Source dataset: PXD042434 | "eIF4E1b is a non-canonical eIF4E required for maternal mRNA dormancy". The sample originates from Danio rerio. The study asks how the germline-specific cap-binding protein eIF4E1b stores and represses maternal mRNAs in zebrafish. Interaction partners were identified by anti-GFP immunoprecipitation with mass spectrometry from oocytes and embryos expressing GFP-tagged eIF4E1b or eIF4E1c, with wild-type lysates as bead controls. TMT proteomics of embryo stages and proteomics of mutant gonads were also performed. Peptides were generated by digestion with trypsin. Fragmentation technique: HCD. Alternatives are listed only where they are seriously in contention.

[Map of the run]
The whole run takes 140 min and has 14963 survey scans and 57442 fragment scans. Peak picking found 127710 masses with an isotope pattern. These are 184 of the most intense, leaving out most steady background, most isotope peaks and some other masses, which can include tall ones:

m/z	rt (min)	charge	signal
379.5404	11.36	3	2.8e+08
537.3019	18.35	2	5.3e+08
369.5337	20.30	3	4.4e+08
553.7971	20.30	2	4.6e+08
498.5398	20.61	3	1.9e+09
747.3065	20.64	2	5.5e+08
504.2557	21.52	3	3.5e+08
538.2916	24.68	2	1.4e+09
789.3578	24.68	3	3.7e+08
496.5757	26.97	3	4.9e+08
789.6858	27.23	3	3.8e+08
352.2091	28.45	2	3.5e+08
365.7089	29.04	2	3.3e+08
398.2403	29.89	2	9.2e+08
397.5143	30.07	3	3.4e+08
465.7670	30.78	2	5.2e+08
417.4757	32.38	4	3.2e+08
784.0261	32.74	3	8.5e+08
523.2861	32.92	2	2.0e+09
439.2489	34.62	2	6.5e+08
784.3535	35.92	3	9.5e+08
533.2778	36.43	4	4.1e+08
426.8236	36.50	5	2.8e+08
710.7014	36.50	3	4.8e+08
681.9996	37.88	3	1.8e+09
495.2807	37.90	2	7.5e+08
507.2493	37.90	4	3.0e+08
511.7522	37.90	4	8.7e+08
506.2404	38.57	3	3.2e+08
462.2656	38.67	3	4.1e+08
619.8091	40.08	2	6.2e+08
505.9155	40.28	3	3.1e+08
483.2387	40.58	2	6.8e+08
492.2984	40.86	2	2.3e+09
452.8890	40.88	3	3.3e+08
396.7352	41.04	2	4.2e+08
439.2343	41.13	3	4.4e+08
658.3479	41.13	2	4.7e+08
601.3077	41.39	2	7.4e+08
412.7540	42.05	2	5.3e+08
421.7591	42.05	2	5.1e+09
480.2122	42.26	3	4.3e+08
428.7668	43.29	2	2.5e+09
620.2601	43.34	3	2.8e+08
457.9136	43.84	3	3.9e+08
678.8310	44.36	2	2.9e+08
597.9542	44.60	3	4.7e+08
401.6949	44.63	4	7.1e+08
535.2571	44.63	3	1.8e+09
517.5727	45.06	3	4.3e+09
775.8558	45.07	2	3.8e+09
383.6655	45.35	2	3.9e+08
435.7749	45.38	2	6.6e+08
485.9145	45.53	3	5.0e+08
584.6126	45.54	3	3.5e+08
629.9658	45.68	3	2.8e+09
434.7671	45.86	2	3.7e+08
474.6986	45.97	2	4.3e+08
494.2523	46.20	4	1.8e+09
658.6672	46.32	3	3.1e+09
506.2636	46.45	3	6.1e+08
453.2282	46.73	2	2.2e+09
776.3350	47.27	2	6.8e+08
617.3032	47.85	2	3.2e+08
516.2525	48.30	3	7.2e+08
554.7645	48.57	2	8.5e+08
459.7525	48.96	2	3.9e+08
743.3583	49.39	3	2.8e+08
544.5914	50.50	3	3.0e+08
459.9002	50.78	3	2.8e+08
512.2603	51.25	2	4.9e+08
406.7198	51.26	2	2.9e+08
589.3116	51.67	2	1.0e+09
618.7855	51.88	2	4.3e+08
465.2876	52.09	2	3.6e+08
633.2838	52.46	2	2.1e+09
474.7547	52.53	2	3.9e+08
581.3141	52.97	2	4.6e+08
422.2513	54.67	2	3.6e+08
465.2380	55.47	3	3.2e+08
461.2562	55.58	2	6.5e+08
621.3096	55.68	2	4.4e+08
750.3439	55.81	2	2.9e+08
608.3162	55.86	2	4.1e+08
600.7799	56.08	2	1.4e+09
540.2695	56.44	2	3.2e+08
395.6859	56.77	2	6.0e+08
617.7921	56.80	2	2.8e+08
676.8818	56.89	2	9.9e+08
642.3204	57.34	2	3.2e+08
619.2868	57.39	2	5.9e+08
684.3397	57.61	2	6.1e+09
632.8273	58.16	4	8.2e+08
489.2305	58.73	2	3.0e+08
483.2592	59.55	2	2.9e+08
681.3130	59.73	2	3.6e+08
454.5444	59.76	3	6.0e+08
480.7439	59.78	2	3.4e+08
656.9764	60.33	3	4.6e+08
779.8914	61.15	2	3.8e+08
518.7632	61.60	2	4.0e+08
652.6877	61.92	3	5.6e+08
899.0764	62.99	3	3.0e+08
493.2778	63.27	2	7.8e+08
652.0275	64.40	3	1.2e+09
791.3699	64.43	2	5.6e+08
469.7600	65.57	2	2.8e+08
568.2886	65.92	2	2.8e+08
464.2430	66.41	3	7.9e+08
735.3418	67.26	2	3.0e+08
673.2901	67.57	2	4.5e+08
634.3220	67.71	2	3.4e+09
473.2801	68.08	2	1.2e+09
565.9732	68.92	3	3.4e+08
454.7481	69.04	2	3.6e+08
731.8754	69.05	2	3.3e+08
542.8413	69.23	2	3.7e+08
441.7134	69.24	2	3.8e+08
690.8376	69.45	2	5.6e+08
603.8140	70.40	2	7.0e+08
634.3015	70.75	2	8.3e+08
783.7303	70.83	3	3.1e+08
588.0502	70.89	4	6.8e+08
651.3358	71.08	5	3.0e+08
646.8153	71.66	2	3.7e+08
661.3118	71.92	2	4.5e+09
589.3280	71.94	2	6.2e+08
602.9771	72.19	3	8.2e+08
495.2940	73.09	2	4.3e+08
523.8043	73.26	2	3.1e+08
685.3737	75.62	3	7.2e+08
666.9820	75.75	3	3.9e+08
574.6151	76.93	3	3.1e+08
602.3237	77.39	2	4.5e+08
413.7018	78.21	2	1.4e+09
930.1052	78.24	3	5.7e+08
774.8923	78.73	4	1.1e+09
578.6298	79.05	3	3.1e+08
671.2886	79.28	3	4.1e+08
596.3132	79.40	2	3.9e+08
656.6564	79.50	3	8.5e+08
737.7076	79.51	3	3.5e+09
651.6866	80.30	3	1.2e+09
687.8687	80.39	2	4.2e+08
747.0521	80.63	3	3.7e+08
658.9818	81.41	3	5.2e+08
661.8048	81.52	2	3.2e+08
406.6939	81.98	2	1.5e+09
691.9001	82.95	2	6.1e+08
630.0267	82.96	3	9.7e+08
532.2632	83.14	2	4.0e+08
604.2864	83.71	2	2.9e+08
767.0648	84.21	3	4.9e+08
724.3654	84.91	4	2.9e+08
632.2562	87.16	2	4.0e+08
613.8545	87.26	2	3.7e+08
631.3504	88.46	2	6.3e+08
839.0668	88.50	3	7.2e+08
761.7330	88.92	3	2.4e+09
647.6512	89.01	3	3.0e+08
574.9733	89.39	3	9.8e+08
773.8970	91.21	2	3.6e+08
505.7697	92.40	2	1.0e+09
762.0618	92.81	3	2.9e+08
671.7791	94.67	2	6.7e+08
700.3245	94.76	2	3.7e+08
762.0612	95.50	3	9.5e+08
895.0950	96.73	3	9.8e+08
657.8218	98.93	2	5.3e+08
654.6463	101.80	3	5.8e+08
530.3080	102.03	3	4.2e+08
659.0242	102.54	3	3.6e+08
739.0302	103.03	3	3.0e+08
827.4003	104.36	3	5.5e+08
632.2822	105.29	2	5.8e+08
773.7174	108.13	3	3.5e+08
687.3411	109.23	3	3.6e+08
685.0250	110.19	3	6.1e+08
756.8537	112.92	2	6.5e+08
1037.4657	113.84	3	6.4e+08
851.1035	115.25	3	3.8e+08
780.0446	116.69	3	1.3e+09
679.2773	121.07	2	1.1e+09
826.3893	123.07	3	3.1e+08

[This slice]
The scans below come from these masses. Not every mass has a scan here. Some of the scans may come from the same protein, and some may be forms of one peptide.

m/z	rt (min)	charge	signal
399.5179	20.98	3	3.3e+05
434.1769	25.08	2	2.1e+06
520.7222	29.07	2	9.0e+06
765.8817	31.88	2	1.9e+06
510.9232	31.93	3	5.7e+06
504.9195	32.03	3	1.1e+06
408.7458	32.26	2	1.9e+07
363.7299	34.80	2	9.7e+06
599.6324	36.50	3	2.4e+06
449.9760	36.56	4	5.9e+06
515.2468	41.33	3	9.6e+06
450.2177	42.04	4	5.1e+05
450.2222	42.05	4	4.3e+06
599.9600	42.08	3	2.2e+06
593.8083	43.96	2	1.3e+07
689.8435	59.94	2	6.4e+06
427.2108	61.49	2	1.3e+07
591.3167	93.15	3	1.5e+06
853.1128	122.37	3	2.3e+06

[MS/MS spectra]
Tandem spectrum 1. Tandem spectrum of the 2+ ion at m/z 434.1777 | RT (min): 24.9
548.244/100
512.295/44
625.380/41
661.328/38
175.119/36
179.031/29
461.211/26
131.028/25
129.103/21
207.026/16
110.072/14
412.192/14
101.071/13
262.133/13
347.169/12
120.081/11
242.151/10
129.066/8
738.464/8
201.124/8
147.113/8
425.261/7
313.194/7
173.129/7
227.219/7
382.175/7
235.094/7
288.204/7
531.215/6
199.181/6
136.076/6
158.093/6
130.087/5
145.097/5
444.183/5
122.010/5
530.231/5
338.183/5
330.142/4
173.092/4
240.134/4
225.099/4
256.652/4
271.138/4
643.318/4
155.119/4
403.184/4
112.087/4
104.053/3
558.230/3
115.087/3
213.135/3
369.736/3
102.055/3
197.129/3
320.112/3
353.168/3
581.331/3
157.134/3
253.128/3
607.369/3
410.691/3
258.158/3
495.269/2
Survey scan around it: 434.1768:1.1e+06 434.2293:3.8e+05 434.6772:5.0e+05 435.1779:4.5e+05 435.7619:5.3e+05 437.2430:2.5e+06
Assignments:
y1: 175.119
y3: 347.169
y4: 461.211
y5: 548.244
y6: 661.328
b2: 207.026
b3: 320.112
y1-NH3: 158.093
y3-NH3: 330.142
y4-NH3: 444.183
y5-H2O: 530.231
y5-NH3: 531.215
y6-H2O: 643.318
a2: 179.031
LS-CO internal: 173.129
LS internal: 201.124
imm(R-NH3): 112.087
Top candidate: GC[+45.9877]LSNGDR, 90%
Protein: Caprin-2 (caprin2, Q5RJ80)

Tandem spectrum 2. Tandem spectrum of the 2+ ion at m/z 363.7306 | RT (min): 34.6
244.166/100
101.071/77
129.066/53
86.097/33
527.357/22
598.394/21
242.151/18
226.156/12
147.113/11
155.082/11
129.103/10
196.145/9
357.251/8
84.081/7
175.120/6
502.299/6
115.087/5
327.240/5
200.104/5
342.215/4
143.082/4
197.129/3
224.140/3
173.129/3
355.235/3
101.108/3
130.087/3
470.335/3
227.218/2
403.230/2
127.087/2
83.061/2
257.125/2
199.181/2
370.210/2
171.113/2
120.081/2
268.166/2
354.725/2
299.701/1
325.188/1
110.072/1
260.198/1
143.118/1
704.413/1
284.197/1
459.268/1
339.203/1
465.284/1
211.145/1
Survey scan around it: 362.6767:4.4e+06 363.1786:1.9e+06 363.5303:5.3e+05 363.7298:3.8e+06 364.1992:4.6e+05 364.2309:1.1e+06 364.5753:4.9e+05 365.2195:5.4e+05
Assignments:
y1: 147.113
y2: 244.166
y3: 357.251
y4: 470.335
y5: 527.357
y6: 598.394
y6 2+: 299.701
b2: 129.066
b3: 200.104
b4: 257.125
b5: 370.210
y1-H2O: 129.103
y1-NH3: 130.087
y2-H2O: 226.156
b6-H2O: 465.284
a2: 101.071
a5: 342.215
parent-H2O 2+: 354.725
AA-CO internal: 115.087
AA internal: 143.082
GL-CO internal: 143.118
GL internal: 171.113
IP internal: 211.145
AGL internal: 242.151
GLI internal: 284.197
AGLI internal: 355.235
imm(K-NH3): 84.081
imm(L/I): 86.097
imm(K): 101.108
Top candidate: GAAGLIPK, 99%
Protein: Caprin-2 (caprin2, Q5RJ80)

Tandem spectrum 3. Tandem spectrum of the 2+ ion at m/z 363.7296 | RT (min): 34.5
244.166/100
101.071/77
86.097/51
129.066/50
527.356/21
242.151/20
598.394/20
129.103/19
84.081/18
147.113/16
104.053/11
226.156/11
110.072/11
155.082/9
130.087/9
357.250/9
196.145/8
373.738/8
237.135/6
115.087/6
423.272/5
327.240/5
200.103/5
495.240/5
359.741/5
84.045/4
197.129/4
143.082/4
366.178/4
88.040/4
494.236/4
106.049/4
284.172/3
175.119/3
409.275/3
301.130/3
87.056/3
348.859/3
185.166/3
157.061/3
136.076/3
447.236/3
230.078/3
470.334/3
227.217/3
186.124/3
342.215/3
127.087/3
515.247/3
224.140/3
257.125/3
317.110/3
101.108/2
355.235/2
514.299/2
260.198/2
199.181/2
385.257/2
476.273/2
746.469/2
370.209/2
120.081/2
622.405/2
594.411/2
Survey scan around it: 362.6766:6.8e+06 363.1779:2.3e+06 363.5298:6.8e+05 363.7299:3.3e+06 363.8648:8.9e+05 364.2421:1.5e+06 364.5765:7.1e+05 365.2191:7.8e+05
Same precursor as scan 2 and at about the same time. The peaks in common include scan 2's b4, b5, y1, y2, y3, y4, y5 and y6.
Assignments:
y1: 147.113
y2: 244.166
y3: 357.250
y4: 470.334
y5: 527.356
y6: 598.394
b2: 129.066
b3: 200.103
b4: 257.125
b5: 370.209
y1-H2O: 129.103
y1-NH3: 130.087
y2-H2O: 226.156
a2: 101.071
a5: 342.215
AA-CO internal: 115.087
AA internal: 143.082
AGL internal: 242.151
AGLI internal: 355.235
imm(K-NH3): 84.081
imm(L/I): 86.097
imm(K): 101.108
Top candidate: GAAGLIPK, 99%
Protein: Caprin-2 (caprin2, Q5RJ80)

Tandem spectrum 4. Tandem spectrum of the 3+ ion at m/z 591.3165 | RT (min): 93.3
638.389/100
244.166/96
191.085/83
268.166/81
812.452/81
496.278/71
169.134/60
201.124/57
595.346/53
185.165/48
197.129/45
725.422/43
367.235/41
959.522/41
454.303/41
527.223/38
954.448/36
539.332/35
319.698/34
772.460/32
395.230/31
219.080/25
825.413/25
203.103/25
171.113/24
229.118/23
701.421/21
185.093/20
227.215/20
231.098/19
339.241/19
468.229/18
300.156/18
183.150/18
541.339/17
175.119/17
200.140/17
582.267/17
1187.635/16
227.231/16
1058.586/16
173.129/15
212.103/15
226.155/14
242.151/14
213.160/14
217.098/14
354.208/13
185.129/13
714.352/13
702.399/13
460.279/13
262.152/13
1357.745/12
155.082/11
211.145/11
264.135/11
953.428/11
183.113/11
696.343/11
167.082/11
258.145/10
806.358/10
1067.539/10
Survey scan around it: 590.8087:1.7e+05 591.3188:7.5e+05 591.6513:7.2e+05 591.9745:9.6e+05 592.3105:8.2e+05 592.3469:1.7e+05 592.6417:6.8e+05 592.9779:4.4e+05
Assignments:
y2: 244.166
y4: 454.303
y5: 541.339
y6: 638.389
y6 2+: 319.698
y7: 725.422
y8: 812.452
y9: 959.522
y10: 1058.586
y11: 1187.635
y13: 1357.745
b2: 219.080
b7: 714.352
y2-H2O: 226.155
y3-H2O: 339.241
y7-H2O 2+: 354.208
b5-H2O: 468.229
b7-H2O: 696.343
a2: 191.085
PVA internal: 268.166
AVE internal: 300.156
PVAV internal: 367.235
PSPL internal: 395.230
PVAVE internal: 496.278
PVAVEV internal: 595.346
Top candidate: SMPVAVEVFSSPSPLPK, 99%
Protein: Caprin-2 (caprin2, Q5RJ80)

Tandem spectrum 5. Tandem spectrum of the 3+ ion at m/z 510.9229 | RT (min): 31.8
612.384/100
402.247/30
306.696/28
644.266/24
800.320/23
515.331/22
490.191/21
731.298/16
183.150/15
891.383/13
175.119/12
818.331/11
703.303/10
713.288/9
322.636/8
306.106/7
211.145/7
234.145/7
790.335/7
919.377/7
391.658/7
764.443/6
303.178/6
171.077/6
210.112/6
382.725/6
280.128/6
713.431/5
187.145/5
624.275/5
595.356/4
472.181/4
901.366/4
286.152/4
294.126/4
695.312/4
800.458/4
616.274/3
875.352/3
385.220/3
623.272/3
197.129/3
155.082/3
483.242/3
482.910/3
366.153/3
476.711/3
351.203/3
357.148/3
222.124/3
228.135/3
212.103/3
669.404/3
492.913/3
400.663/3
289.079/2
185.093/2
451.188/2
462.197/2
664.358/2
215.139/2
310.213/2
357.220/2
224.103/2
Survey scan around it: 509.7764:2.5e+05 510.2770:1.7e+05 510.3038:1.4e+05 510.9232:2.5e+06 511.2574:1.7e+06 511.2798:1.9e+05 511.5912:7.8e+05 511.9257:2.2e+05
Assignments:
y1: 175.119
y2: 303.178
y3: 402.247
y4: 515.331
y5: 612.384
y5 2+: 306.696
y6: 713.431
y6 2+: 357.220
y7: 800.458
b2: 306.106
b4: 490.191
b5 2+: 294.126
b6: 644.266
b6 2+: 322.636
b7: 731.298
b7 2+: 366.153
b8: 818.331
b9: 919.377
y2-NH3: 286.152
y3-NH3: 385.220
y5-NH3: 595.356
b2-NH3: 289.079
b4-H2O: 472.181
b7-H2O: 713.288
b7-H2O 2+: 357.148
b8-H2O: 800.320
b8-H2O 2+: 400.663
b9-H2O: 901.366
b9-H2O 2+: 451.188
a4: 462.197
a6: 616.274
a7: 703.303
a8: 790.335
a9: 891.383
PG internal: 155.082
PI-CO internal: 183.150
PS internal: 185.093
PI internal: 211.145
VQ internal: 228.135
PIV internal: 310.213
Top candidate: C[+45.9877]RPSPGSSTPIVQR, 90%
Protein: Caprin-2 (caprin2, Q5RJ80)

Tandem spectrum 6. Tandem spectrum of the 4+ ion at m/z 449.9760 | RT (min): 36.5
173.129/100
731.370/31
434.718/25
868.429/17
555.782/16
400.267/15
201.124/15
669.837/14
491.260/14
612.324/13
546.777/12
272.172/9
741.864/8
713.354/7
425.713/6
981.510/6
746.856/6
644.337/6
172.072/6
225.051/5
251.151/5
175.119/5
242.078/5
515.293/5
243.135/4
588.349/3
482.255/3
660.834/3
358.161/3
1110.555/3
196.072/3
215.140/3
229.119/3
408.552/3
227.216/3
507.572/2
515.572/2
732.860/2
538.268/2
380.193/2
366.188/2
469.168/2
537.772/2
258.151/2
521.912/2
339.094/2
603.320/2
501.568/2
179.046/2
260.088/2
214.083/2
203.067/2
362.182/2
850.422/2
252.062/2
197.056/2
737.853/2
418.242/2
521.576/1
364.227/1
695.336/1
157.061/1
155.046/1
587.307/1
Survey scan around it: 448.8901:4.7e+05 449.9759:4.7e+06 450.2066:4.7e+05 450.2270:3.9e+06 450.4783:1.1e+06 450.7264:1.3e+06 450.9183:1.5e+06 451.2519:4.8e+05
Assignments:
y1: 175.119
y2: 272.172
y3: 400.267
y4: 515.293
y4 2+: 258.151
y5: 644.337
y6: 731.370
y6 2+: 366.188
y7: 868.429
y7 2+: 434.718
y8: 981.510
y8 2+: 491.260
y9: 1110.555
y9 2+: 555.782
y10 2+: 612.324
y10 3+: 408.552
y11 2+: 669.837
y12 2+: 713.354
y13 2+: 741.864
b2: 201.124
y7-H2O: 850.422
y7-H2O 2+: 425.713
y8-H2O 2+: 482.255
y9-H2O 2+: 546.777
y10-H2O 2+: 603.320
y11-H2O 2+: 660.834
y13-H2O 2+: 732.860
a2: 173.129
NG internal: 172.072
SD internal: 203.067
LE-CO internal: 215.140
DL internal: 229.119
GSD-H2O internal: 242.078
LE internal: 243.135
LH internal: 251.151
GSD internal: 260.088
DLE internal: 358.161
ELH-H2O internal: 362.182
ELH internal: 380.193
HSED internal: 469.168
Top candidate: SINGSDLELHSEDKPR, 99%
Protein: Caprin-2 (caprin2, Q5RJ80)

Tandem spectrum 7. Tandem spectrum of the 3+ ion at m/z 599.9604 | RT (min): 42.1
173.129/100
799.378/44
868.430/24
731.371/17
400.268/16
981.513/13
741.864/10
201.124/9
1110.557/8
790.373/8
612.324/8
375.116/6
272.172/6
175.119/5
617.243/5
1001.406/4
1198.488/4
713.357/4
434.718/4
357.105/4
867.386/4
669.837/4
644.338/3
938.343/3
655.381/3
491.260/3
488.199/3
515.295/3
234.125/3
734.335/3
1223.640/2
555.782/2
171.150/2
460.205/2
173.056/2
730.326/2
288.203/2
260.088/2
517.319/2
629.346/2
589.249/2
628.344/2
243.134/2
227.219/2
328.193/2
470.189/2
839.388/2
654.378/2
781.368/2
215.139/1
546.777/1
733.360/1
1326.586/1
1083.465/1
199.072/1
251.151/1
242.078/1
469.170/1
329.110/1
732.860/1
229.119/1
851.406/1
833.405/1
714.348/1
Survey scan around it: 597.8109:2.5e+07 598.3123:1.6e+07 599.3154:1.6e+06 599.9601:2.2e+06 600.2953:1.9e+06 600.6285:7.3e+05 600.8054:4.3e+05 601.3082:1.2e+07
Compared with scan 6, this peptide measures about 0.98 Da heavier. Recurring here: that scan's y8, y8 2+, y9, y9 2+, y10 2+, y11 2+, y12 2+ and y13 2+.
Assignments:
y1: 175.119
y2: 272.172
y3: 400.268
y4: 515.295
y5: 644.338
y6: 731.371
y7: 868.430
y7 2+: 434.718
y8: 981.513
y8 2+: 491.260
y9: 1110.557
y9 2+: 555.782
y10: 1223.640
y10 2+: 612.324
y11 2+: 669.837
y12 2+: 713.357
y13 2+: 741.864
y14 2+: 799.378
b2: 201.124
b5: 460.205
y6-NH3: 714.348
y7-NH3: 851.406
y9-H2O 2+: 546.777
y13-H2O 2+: 732.860
y14-H2O 2+: 790.373
a2: 173.129
N(+0.98)G internal: 173.056
LE-CO internal: 215.139
IN(+0.98) internal: 229.119
N(+0.98)GS-H2O internal: 242.078
LE internal: 243.134
LH internal: 251.151
N(+0.98)GS internal: 260.088
N(+0.98)GSD internal: 375.116
HSED internal: 469.170
y13-H2O 2+ iso1: 733.360
Top candidate: SIN(+0.98)GSDLELHSEDKPR, 99%
Protein: Caprin-2 (caprin2, Q5RJ80)

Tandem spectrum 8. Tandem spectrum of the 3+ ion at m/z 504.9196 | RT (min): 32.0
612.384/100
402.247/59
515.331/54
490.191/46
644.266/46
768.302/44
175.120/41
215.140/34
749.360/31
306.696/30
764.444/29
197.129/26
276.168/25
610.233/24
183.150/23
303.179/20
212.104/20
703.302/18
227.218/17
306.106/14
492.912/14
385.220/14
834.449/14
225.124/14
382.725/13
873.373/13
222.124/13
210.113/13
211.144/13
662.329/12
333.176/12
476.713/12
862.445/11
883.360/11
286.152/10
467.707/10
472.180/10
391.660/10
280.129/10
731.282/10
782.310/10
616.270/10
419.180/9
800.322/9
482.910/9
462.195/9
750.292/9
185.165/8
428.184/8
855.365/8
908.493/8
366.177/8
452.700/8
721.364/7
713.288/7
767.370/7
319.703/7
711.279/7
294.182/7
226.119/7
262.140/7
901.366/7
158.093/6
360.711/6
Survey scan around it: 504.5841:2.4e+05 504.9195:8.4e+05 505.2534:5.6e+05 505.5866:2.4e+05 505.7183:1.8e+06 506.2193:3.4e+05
Assignments:
y1: 175.120
y2: 303.179
y3: 402.247
y4: 515.331
y5: 612.384
y5 2+: 306.696
b2: 306.106
b4: 490.191
b6: 644.266
b8: 800.322
b9: 901.366
y1-NH3: 158.093
y2-NH3: 286.152
y3-NH3: 385.220
y7-H2O: 764.444
y7-H2O 2+: 382.725
y9-H2O: 908.493
b4-H2O: 472.180
b7-H2O: 713.288
b8-H2O: 782.310
b8-H2O 2+: 391.660
b9-H2O: 883.360
a4: 462.195
a6: 616.270
a9: 873.373
PI-CO internal: 183.150
PI internal: 211.144
Top candidate: C[+45.9877]RPSPGSS[-18.0106]TPIVQR, 25% or C[+45.9877]RPSPGS[-18.0106]STPIVQR, 10% or another sequence or form, 65%
Positional isomers that this scan does not fully resolve.
Protein: Caprin-2 (caprin2, Q5RJ80), if the peptide is right

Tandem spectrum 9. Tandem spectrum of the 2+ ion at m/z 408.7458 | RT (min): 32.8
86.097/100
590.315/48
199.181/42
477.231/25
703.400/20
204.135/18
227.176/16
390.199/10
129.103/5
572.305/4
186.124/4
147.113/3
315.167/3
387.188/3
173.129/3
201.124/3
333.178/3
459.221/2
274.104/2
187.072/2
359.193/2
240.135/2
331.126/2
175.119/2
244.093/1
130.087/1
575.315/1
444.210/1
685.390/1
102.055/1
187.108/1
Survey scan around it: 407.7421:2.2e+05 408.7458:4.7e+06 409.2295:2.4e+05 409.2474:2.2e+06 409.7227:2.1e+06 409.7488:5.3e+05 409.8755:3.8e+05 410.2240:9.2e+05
Assignments:
y1: 147.113
y2: 204.135
y3: 333.178
y4: 390.199
y5: 477.231
y6: 590.315
y7: 703.400
b2: 227.176
y1-H2O: 129.103
y1-NH3: 130.087
y2-H2O: 186.124
y2-NH3: 187.108
y3-H2O: 315.167
y5-H2O: 459.221
y6-H2O: 572.305
y7-H2O: 685.390
a2: 199.181
LS-CO internal: 173.129
GE internal: 187.072
LS internal: 201.124
GEG internal: 244.093
SGE internal: 274.104
SGEG internal: 331.126
LSGE internal: 387.188
imm(L/I): 86.097
imm(E): 102.055
Top candidate: ILLSGEGK, 99%
Protein: Caprin-2 (caprin2, Q5RJ80)

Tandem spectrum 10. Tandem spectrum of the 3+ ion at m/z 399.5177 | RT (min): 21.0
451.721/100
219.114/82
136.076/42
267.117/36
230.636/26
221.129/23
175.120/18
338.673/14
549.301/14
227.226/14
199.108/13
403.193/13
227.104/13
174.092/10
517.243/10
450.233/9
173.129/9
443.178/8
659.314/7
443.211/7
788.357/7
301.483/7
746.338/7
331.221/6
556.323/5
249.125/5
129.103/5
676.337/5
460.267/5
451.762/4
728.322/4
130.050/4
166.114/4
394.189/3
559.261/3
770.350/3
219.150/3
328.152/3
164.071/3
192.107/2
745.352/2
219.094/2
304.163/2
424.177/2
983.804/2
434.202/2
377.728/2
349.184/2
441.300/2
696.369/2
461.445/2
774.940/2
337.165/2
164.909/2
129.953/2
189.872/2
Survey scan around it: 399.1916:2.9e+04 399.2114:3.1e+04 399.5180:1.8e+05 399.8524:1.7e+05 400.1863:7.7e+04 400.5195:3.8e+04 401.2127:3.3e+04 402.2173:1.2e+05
Assignments:
y1: 175.120
y2: 331.221
y2 2+: 166.114
y3: 460.267
y3 2+: 230.636
y5: 676.337
y5 2+: 338.673
y6 2+: 403.193
y7 2+: 451.721
y7 3+: 301.483
y8 2+: 517.243
y5-NH3: 659.314
y6-NH3: 788.357
y6-H2O 2+: 394.189
y7-NH3 2+: 443.211
a2: 267.117
PE-CO internal: 199.108
PE internal: 227.104
PET internal: 328.152
PETD internal: 443.178
PETDER internal: 728.322
imm(Y): 136.076
Top candidate: YMPETDERR, 99%
Protein: Caprin-2 (caprin2, Q5RJ80)

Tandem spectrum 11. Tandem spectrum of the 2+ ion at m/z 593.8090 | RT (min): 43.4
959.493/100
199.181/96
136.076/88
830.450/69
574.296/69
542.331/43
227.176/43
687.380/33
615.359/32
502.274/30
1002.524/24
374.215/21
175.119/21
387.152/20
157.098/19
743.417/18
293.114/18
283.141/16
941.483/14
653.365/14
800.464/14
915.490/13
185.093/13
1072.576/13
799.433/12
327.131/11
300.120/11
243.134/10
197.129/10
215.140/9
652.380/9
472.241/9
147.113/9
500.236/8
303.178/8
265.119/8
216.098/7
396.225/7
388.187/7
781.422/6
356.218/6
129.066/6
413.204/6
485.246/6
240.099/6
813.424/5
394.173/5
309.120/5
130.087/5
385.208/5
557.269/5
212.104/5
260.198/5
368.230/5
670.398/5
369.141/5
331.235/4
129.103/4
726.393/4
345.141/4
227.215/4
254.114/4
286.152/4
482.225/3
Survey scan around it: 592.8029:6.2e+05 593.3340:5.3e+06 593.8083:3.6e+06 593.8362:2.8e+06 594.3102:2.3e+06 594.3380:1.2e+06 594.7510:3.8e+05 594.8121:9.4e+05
Assignments:
y1: 175.119
y2: 303.178
y5: 574.296
y6: 687.380
y7: 800.464
y8: 915.490
y9: 1002.524
b2: 185.093
b4: 387.152
b5: 500.236
y2-NH3: 286.152
y5-NH3: 557.269
b3-H2O: 254.114
b4-H2O: 369.141
b5-H2O: 482.225
a2: 157.098
a5: 472.241
PSD internal: 300.120
LPSS internal: 385.208
PSDI internal: 413.204
Top candidate: SPSDILPSSQR, 99%
Protein: Caprin-2 (caprin2, Q5RJ80)
Probable second peptide in the scan: LLESQLQAQR, 2+, precursor 593.33. Ions: b2 227.176, b3 356.218, y3 374.215, y4 502.274, y5 615.359, y6 743.417, y7 830.450, y8 959.493, y9 1072.576

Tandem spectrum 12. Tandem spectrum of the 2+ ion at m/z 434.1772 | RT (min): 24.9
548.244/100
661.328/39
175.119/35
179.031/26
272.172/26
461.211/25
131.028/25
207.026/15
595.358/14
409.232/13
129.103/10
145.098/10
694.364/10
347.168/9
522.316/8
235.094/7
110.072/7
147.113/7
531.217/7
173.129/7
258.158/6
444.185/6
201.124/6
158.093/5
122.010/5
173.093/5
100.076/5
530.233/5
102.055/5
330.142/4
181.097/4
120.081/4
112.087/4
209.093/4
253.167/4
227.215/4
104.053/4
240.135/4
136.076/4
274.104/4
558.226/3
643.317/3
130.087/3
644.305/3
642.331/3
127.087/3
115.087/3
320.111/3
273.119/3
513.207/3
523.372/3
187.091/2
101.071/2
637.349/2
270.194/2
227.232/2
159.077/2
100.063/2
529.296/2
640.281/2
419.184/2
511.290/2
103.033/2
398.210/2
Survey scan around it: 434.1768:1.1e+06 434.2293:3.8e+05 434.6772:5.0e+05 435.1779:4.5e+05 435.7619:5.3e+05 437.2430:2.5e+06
Same precursor as scan 1 and at about the same time. The peaks in common include scan 1's b2, b3, y1, y3, y4, y5 and y6.
Assignments:
y1: 175.119
y3: 347.168
y4: 461.211
y5: 548.244
y6: 661.328
b2: 207.026
b3: 320.111
y1-NH3: 158.093
y2-NH3: 273.119
y3-NH3: 330.142
y4-NH3: 444.185
y5-H2O: 530.233
y5-NH3: 531.217
y6-H2O: 643.317
y6-NH3: 644.305
a2: 179.031
LS-CO internal: 173.129
LS internal: 201.124
imm(R-NH3): 112.087
Top candidate: GC[+45.9877]LSNGDR, 90%
Protein: Caprin-2 (caprin2, Q5RJ80)

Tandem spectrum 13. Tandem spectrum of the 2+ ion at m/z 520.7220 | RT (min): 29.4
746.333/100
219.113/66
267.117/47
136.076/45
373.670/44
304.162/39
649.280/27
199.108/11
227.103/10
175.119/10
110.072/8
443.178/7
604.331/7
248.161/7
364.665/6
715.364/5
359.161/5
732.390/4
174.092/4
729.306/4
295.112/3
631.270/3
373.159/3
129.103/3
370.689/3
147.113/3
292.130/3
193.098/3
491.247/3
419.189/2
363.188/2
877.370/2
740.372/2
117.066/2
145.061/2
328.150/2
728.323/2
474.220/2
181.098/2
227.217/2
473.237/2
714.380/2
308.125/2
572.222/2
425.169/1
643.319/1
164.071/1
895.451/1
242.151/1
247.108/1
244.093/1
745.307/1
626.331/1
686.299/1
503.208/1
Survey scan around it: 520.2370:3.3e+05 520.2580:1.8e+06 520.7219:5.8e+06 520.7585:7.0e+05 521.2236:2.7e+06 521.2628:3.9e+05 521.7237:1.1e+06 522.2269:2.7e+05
Relative to scan 10, this peptide measures about 156.10 Da lighter. Recurring here: scan 10's y1. Moved by the same mass, divided by the ion's charge: that scan's y3 to 304.162 (y2 here), y7 2+ to 373.670 (y6 2+ here).
Assignments:
y1: 175.119
y2: 304.162
y3: 419.189
y5: 649.280
y6: 746.333
y6 2+: 373.670
y7: 877.370
b2: 295.112
y4-NH3: 503.208
y5-H2O: 631.270
y6-H2O: 728.323
y6-NH3: 729.306
y6-H2O 2+: 364.665
a2: 267.117
PE-CO internal: 199.108
PE internal: 227.103
PET internal: 328.150
PETD internal: 443.178
PETDE internal: 572.222
imm(Y): 136.076
Top candidate: YMPETDER, 99%
Protein: Caprin-2 (caprin2, Q5RJ80)
Probable second peptide in the scan: SGYQLQDTK, 2+, precursor 520.26. Ions: b2 145.061, y1 147.113, y2 248.161, b3 308.125, y3 363.188, y4 491.247, y5 604.331, y6 732.390, y7 895.451

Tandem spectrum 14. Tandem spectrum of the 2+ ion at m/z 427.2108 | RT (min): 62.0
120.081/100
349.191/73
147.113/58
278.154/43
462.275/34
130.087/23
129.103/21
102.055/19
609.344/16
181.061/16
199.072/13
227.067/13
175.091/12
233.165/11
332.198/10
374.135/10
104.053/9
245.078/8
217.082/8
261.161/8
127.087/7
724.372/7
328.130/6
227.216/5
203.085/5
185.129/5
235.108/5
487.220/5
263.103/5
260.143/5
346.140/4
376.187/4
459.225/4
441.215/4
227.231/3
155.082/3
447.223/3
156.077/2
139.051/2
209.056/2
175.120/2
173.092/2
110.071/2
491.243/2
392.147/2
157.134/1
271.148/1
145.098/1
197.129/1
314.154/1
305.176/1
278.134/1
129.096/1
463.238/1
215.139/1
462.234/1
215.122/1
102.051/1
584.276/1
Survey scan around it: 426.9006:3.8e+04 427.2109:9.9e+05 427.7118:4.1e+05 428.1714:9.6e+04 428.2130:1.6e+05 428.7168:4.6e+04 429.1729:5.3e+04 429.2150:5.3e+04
Assignments:
y1: 147.113
y2: 278.154
y3: 349.191
y4: 462.275
y5: 609.344
y5 2+: 305.176
y6: 724.372
b2: 245.078
b3: 392.147
y1-H2O: 129.103
y1-NH3: 130.087
y2-H2O: 260.143
b2-H2O: 227.067
b3-H2O: 374.135
b4-H2O: 487.220
a1: 102.055
a2: 217.082
LA-CO internal: 157.134
AM-CO internal: 175.091
LA internal: 185.129
AM internal: 203.085
FL-CO internal: 233.165
DF-CO internal: 235.108
FL internal: 261.161
DF internal: 263.103
FLA internal: 332.198
DFL internal: 376.187
DFLA internal: 447.223
FLAM internal: 463.238
imm(M): 104.053
imm(F): 120.081
Top candidate: EDFLAMK, 99%
Protein: Caprin-2 (caprin2, Q5RJ80)

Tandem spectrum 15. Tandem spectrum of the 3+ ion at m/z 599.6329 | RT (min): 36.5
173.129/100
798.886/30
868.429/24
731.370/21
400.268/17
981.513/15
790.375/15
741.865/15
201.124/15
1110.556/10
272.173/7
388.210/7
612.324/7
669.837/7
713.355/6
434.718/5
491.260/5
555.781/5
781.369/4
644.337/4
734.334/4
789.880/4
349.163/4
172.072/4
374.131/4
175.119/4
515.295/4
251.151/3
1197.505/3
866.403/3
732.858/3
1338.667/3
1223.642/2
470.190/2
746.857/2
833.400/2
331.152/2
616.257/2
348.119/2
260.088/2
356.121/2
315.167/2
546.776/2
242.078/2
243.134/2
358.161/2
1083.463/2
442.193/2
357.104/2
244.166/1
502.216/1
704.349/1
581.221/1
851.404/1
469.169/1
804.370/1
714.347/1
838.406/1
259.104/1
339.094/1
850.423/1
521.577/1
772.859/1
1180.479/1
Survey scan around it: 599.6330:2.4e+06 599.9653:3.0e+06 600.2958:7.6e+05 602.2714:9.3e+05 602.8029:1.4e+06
The same neutral mass as scan 6, in a different charge state and at about the same time. Shared peaks include that scan's y8, y8 2+, y9, y9 2+, y10 2+, y11 2+, y12 2+ and y13 2+.
Assignments:
y1: 175.119
y2: 272.173
y3: 400.268
y4: 515.295
y5: 644.337
y6: 731.370
y7: 868.429
y7 2+: 434.718
y8: 981.513
y8 2+: 491.260
y9: 1110.556
y9 2+: 555.781
y10: 1223.642
y10 2+: 612.324
y11: 1338.667
y11 2+: 669.837
y12 2+: 713.355
y13 2+: 741.865
y14 2+: 798.886
b2: 201.124
b3: 315.167
y6-NH3: 714.347
y7-H2O: 850.423
y7-NH3: 851.404
y9-H2O 2+: 546.776
y12-H2O 2+: 704.349
y13-H2O 2+: 732.858
y14-H2O 2+: 789.880
y14-NH3 2+: 790.375
b5-NH3: 442.193
a2: 173.129
NG internal: 172.072
GSD-H2O internal: 242.078
LE internal: 243.134
LH internal: 251.151
NGS internal: 259.104
GSD internal: 260.088
DLE internal: 358.161
NGSD internal: 374.131
HSED internal: 469.169
Top candidate: SINGSDLELHSEDKPR, 99%
Protein: Caprin-2 (caprin2, Q5RJ80)

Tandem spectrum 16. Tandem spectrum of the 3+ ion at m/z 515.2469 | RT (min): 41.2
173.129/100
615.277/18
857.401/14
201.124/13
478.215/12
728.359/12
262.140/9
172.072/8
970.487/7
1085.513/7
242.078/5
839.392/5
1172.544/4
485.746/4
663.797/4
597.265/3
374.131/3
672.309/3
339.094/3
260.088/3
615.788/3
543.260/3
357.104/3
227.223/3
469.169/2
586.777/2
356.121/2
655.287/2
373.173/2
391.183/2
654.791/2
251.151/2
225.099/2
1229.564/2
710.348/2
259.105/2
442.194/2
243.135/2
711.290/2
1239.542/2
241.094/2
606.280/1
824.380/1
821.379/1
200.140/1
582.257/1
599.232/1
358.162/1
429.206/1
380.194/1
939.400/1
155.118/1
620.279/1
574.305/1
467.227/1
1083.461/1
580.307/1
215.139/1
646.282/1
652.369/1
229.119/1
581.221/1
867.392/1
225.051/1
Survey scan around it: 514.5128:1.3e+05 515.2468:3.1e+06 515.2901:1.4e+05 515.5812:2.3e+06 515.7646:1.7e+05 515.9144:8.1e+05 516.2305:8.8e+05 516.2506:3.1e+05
Relative to scan 6, the neutral mass is about 253.16 Da lighter. Shared peaks include scan 6's b2. Moved by the same mass: scan 6's y4 to 262.140 (y2 here), y5 to 391.183 (y3 here), y6 to 478.215 (y4 here), y7 to 615.277 (y5 here), y8 to 728.359 (y6 here).
Assignments:
y2: 262.140
y3: 391.183
y4: 478.215
y5: 615.277
y6: 728.359
y7: 857.401
y7 2+: 429.206
y8: 970.487
y8 2+: 485.746
y9: 1085.513
y9 2+: 543.260
y10: 1172.544
y10 2+: 586.777
y11: 1229.564
y12 2+: 672.309
b2: 201.124
y3-H2O: 373.173
y5-H2O: 597.265
y6-H2O: 710.348
y7-H2O: 839.392
y11-H2O 2+: 606.280
y12-NH3 2+: 663.797
b5-NH3: 442.194
a2: 173.129
NG internal: 172.072
LE-CO internal: 215.139
HS internal: 225.099
DL internal: 229.119
NGS-H2O internal: 241.094
GSD-H2O internal: 242.078
LE internal: 243.135
LH internal: 251.151
NGS internal: 259.105
GSD internal: 260.088
DLE internal: 358.162
NGSD internal: 374.131
ELH internal: 380.194
ELHS internal: 467.227
HSED internal: 469.169
Top candidate: SINGSDLELHSEDK, 99%
Protein: Caprin-2 (caprin2, Q5RJ80)

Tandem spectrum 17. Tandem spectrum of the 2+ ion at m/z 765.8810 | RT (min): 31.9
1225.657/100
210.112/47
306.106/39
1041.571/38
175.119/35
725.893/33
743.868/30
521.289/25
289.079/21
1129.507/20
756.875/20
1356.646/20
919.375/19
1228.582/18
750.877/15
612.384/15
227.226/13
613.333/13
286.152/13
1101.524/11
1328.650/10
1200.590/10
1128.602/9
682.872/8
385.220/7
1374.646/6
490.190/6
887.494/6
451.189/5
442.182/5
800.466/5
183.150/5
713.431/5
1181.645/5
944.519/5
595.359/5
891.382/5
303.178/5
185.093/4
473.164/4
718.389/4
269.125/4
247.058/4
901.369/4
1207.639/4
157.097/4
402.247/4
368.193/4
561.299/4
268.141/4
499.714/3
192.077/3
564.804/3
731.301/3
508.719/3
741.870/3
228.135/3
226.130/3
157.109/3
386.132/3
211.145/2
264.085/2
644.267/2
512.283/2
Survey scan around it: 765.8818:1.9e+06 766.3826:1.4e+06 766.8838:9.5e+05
The same neutral mass as scan 5, in a different charge state and at about the same time. Shared peaks include that scan's b7, b9, y1, y2, y3, y5, y6 and y7.
Assignments:
y1: 175.119
y2: 303.178
y3: 402.247
y5: 612.384
y6: 713.431
y7: 800.466
y8: 887.494
y9: 944.519
y10: 1041.571
y10 2+: 521.289
y11: 1128.602
y11 2+: 564.804
y12: 1225.657
y12 2+: 613.333
b2: 306.106
b4: 490.190
b6: 644.267
b7: 731.301
b9: 919.375
b10 2+: 508.719
b11: 1129.507
b12: 1228.582
b13: 1356.646
y1-H2O: 157.109
y2-NH3: 286.152
y3-NH3: 385.220
y5-NH3: 595.359
y10-H2O 2+: 512.283
y12-H2O: 1207.639
y13-NH3 2+: 682.872
b2-NH3: 289.079
b3-NH3: 386.132
b4-NH3: 473.164
b9-H2O: 901.369
b9-H2O 2+: 451.189
b10-H2O 2+: 499.714
a9: 891.382
a11: 1101.524
a12: 1200.590
a13: 1328.650
parent-H2O 2+: 756.875
PS-CO internal: 157.097
PI-CO internal: 183.150
PS internal: 185.093
PI internal: 211.145
VQ internal: 228.135
Top candidate: C[+45.9877]RPSPGSSTPIVQR, 90%
Protein: Caprin-2 (caprin2, Q5RJ80)

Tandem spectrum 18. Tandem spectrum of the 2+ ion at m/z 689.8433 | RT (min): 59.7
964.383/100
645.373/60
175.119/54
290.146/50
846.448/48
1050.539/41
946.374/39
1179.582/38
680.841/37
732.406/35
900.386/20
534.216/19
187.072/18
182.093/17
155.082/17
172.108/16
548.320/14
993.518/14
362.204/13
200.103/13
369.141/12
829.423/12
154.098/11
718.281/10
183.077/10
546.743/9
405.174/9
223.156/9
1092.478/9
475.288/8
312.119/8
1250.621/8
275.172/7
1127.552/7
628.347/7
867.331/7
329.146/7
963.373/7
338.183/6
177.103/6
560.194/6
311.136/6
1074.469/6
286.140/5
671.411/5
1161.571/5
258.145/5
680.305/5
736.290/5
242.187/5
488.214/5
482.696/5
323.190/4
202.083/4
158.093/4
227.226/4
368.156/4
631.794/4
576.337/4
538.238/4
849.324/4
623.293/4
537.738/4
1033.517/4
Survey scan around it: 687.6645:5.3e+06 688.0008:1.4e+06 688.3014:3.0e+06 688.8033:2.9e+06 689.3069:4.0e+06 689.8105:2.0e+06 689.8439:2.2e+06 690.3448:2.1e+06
Assignments:
y1: 175.119
y2: 338.183
y4: 548.320
y5: 645.373
y6: 732.406
y7: 846.448
y8: 993.518
y9: 1050.539
y10: 1179.582
y11: 1250.621
b2: 200.103
b3: 329.146
y1-NH3: 158.093
y5-NH3: 628.347
y7-NH3: 829.423
y9-NH3: 1033.517
y10-H2O: 1161.571
b2-H2O: 182.093
b2-NH3: 183.077
b3-H2O: 311.136
b3-NH3: 312.119
b4-H2O: 368.156
b4-NH3: 369.141
a2: 172.108
parent-H2O 2+: 680.841
EG internal: 187.072
NS internal: 202.083
Top candidate: QAEGFNSPPLYR, 99%
Protein: Caprin-2 (caprin2, Q5RJ80)
Probable second peptide in the scan: DGIKPM(+15.99)WEDDR, 2+, precursor 689.31. Ions: b3 286.140, y2 290.146, y3 405.174, y4 534.216, y6 867.331, y7 964.383, y8 1092.478

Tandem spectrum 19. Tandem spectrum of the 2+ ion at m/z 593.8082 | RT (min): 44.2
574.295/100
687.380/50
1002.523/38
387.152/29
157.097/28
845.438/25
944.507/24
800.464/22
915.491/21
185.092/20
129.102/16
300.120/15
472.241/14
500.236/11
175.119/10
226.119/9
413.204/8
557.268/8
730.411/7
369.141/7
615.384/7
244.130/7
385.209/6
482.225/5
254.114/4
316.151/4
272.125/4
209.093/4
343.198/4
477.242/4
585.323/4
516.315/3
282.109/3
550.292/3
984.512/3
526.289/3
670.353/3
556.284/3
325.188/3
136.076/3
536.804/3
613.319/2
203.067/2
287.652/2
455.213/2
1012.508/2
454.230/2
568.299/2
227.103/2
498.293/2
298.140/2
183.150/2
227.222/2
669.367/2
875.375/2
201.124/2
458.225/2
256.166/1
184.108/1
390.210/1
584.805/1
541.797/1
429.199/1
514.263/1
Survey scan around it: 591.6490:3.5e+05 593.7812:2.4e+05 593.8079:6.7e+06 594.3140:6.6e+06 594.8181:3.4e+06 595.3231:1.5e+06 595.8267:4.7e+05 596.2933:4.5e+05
The same precursor as scan 11. The peaks in common include scan 11's b4, b5, y1, y5, y6, y7, y8 and y9.
Assignments:
y1: 175.119
y3: 390.210
y4: 477.242
y5: 574.295
y5 2+: 287.652
y6: 687.380
y7: 800.464
y8: 915.491
y9: 1002.523
y10 2+: 550.292
b2: 185.092
b3: 272.125
b4: 387.152
b5: 500.236
b6: 613.319
y5-H2O: 556.284
y5-NH3: 557.268
y6-H2O: 669.367
y6-NH3: 670.353
y9-H2O: 984.512
b3-H2O: 254.114
b4-H2O: 369.141
b5-H2O: 482.225
a2: 157.097
a3: 244.130
a5: 472.241
a6: 585.323
parent-H2O 2+: 584.805
SD internal: 203.067
PSD-H2O internal: 282.109
SDI-H2O internal: 298.140
PSD internal: 300.120
SDI internal: 316.151
LPSS internal: 385.209
PSDI internal: 413.204
PSDIL internal: 526.289
Top candidate: SPSDILPSSQR, 99%
Protein: Caprin-2 (caprin2, Q5RJ80)
Probable second peptide in the scan: DKVDDVVLER, 2+, precursor 594.32. Ions: b3 343.198, b4 458.225, y4 516.315, y5 615.384, y6 730.411, y7 845.438, y8 944.507

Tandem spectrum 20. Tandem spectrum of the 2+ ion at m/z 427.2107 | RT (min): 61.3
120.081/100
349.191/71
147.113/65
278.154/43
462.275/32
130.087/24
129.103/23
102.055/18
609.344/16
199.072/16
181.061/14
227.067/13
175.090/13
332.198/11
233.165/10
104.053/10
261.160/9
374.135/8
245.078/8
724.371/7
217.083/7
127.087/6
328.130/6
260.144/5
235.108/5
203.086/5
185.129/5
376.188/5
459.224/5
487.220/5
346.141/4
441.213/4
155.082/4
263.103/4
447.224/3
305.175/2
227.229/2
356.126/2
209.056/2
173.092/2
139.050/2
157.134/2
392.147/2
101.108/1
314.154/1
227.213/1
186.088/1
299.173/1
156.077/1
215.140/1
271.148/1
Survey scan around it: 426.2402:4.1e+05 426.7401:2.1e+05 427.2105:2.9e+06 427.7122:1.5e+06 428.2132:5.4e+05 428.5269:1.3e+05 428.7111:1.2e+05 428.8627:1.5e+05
Same precursor as scan 14. Recurring here: that scan's b3, y1, y2, y3, y4, y5, y5 2+ and y6.
Assignments:
y1: 147.113
y2: 278.154
y3: 349.191
y4: 462.275
y5: 609.344
y5 2+: 305.175
y6: 724.371
b2: 245.078
b3: 392.147
y1-H2O: 129.103
y1-NH3: 130.087
y2-H2O: 260.144
b2-H2O: 227.067
b3-H2O: 374.135
b4-H2O: 487.220
a1: 102.055
a2: 217.083
LA-CO internal: 157.134
AM-CO internal: 175.090
LA internal: 185.129
AM internal: 203.086
FL-CO internal: 233.165
DF-CO internal: 235.108
FL internal: 261.160
DF internal: 263.103
FLA internal: 332.198
DFL internal: 376.188
DFLA internal: 447.224
imm(K): 101.108
imm(M): 104.053
imm(F): 120.081
Top candidate: EDFLAMK, 99%
Protein: Caprin-2 (caprin2, Q5RJ80)

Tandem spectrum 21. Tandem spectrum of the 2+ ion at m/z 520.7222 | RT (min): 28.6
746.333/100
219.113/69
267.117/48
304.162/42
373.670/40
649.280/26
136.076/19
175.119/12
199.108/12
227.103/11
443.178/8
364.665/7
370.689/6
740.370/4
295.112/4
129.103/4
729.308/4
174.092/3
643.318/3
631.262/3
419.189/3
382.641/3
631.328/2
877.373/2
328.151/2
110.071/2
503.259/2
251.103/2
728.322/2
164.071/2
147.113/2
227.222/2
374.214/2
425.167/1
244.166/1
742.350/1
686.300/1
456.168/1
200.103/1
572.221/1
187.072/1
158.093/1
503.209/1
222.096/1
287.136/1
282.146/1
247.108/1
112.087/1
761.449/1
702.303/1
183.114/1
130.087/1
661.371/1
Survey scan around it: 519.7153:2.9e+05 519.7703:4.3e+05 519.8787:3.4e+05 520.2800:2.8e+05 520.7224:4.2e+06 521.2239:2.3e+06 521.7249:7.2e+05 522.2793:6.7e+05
Same precursor as scan 13. The peaks in common include that scan's b2, y1, y2, y3, y5, y6, y6 2+ and y7.
Assignments:
y1: 175.119
y2: 304.162
y3: 419.189
y5: 649.280
y6: 746.333
y6 2+: 373.670
y7: 877.373
b2: 295.112
y1-NH3: 158.093
y2-NH3: 287.136
y4-NH3: 503.209
y6-H2O: 728.322
y6-NH3: 729.308
y6-H2O 2+: 364.665
a2: 267.117
PE-CO internal: 199.108
PE internal: 227.103
PET internal: 328.151
PETD internal: 443.178
PETDE internal: 572.221
imm(R-NH3): 112.087
imm(Y): 136.076
Top candidate: YMPETDER, 99%
Protein: Caprin-2 (caprin2, Q5RJ80)

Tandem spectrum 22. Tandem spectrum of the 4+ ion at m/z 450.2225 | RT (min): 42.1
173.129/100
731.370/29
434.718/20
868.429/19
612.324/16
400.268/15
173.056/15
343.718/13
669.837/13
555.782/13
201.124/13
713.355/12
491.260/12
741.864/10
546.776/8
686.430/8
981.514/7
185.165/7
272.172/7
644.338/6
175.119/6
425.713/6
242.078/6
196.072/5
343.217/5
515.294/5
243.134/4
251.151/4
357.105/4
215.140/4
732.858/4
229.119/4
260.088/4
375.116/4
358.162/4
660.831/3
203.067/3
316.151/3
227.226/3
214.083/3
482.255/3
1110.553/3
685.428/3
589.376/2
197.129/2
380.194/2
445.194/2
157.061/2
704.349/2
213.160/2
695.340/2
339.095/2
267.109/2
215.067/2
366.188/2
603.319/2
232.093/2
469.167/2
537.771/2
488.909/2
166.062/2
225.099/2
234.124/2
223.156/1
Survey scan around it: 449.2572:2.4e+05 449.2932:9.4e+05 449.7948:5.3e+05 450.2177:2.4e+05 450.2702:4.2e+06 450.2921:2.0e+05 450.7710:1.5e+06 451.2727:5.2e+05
Same neutral mass as scan 7, in a different charge state and at about the same time. Recurring here: that scan's y8, y8 2+, y9, y9 2+, y10 2+, y11 2+, y12 2+ and y13 2+.
Assignments:
y1: 175.119
y2: 272.172
y3: 400.268
y4: 515.294
y5: 644.338
y6: 731.370
y6 2+: 366.188
y7: 868.429
y7 2+: 434.718
y8: 981.514
y8 2+: 491.260
y9: 1110.553
y9 2+: 555.782
y10 2+: 612.324
y11 2+: 669.837
y12 2+: 713.355
y13 2+: 741.864
b2: 201.124
b3: 316.151
y7-H2O 2+: 425.713
y8-H2O 2+: 482.255
y9-H2O 2+: 546.776
y10-H2O 2+: 603.319
y11-H2O 2+: 660.831
y12-H2O 2+: 704.349
y13-H2O 2+: 732.858
a2: 173.129
N(+0.98)G internal: 173.056
SD internal: 203.067
LE-CO internal: 215.140
LH-CO internal: 223.156
HS internal: 225.099
IN(+0.98) internal: 229.119
N(+0.98)GS-H2O internal: 242.078
LE internal: 243.134
LH internal: 251.151
N(+0.98)GS internal: 260.088
DLE internal: 358.162
N(+0.98)GSD internal: 375.116
ELH internal: 380.194
SDLE internal: 445.194
HSED internal: 469.167
Top candidate: SIN(+0.98)GSDLELHSEDKPR, 99%
Protein: Caprin-2 (caprin2, Q5RJ80)

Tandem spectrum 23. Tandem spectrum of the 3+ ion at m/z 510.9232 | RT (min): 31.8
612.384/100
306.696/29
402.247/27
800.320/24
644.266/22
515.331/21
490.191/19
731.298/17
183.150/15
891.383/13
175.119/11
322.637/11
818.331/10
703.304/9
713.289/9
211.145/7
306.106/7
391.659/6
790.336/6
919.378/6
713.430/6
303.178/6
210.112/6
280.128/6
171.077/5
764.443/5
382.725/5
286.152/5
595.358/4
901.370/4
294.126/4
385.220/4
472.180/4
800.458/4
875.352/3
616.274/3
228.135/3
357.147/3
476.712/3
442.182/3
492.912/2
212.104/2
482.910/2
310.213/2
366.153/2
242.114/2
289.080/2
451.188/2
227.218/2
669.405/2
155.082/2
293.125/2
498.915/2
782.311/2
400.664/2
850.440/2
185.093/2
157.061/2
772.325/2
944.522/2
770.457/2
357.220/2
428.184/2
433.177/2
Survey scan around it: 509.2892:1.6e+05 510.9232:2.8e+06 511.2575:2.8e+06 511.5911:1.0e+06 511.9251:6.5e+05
Same neutral mass as scan 17, in a different charge state and at about the same time. Shared peaks include that scan's b9, y1, y2, y3, y5, y6, y7 and y9.
Assignments:
y1: 175.119
y2: 303.178
y3: 402.247
y4: 515.331
y5: 612.384
y5 2+: 306.696
y6: 713.430
y6 2+: 357.220
y7: 800.458
y9: 944.522
b2: 306.106
b4: 490.191
b5 2+: 294.126
b6: 644.266
b6 2+: 322.637
b7: 731.298
b7 2+: 366.153
b8: 818.331
b9: 919.378
y2-NH3: 286.152
y3-NH3: 385.220
y5-NH3: 595.358
b2-NH3: 289.080
b4-H2O: 472.180
b7-H2O: 713.289
b7-H2O 2+: 357.147
b8-H2O: 800.320
b8-H2O 2+: 400.664
b9-H2O: 901.370
b9-H2O 2+: 451.188
a6: 616.274
a7: 703.304
a8: 790.336
a9: 891.383
PG internal: 155.082
PI-CO internal: 183.150
PS internal: 185.093
PI internal: 211.145
VQ internal: 228.135
SPG internal: 242.114
PIV internal: 310.213
Top candidate: C[+45.9877]RPSPGSSTPIVQR, 90%
Protein: Caprin-2 (caprin2, Q5RJ80)

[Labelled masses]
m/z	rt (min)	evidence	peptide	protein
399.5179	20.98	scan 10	YMPETDERR	caprin2
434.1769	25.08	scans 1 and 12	GC[+45.9877]LSNGDR	caprin2
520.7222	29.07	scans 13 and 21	YMPETDER	caprin2
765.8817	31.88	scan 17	C[+45.9877]RPSPGSSTPIVQR	caprin2
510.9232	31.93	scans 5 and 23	C[+45.9877]RPSPGSSTPIVQR	caprin2
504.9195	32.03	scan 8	C[+45.9877]RPSPGSS[-18.0106]TPIVQR (only a guess)	caprin2, if the peptide is right
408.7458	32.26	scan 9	ILLSGEGK	caprin2
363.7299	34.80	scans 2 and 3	GAAGLIPK	caprin2
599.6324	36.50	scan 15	SINGSDLELHSEDKPR	caprin2
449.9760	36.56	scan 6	SINGSDLELHSEDKPR	caprin2
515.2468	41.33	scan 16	SINGSDLELHSEDK	caprin2
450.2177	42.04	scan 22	SIN(+0.98)GSDLELHSEDKPR	caprin2
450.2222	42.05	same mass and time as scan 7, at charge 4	SIN(+0.98)GSDLELHSEDKPR	caprin2
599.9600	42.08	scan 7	SIN(+0.98)GSDLELHSEDKPR	caprin2
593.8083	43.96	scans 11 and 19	SPSDILPSSQR	caprin2
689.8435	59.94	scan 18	QAEGFNSPPLYR	caprin2
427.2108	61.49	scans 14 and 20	EDFLAMK	caprin2
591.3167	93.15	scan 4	SMPVAVEVFSSPSPLPK	caprin2
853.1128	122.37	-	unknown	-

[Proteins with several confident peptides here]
- Scans 1, 2, 3, 4, 5, 6, 7, 9, 10, 11, 12, 13, 14, 15, 16, 17, 18, 19, 20, 21, 22 and 23: 12 peptides of Caprin-2 (caprin2, Q5RJ80). These scans cover residues 304-312, 324-330, 360-367, 394-410, 452-465, 470-480, 486-517 and 519-530 of its 914 residues. Scan 8 may belong here too.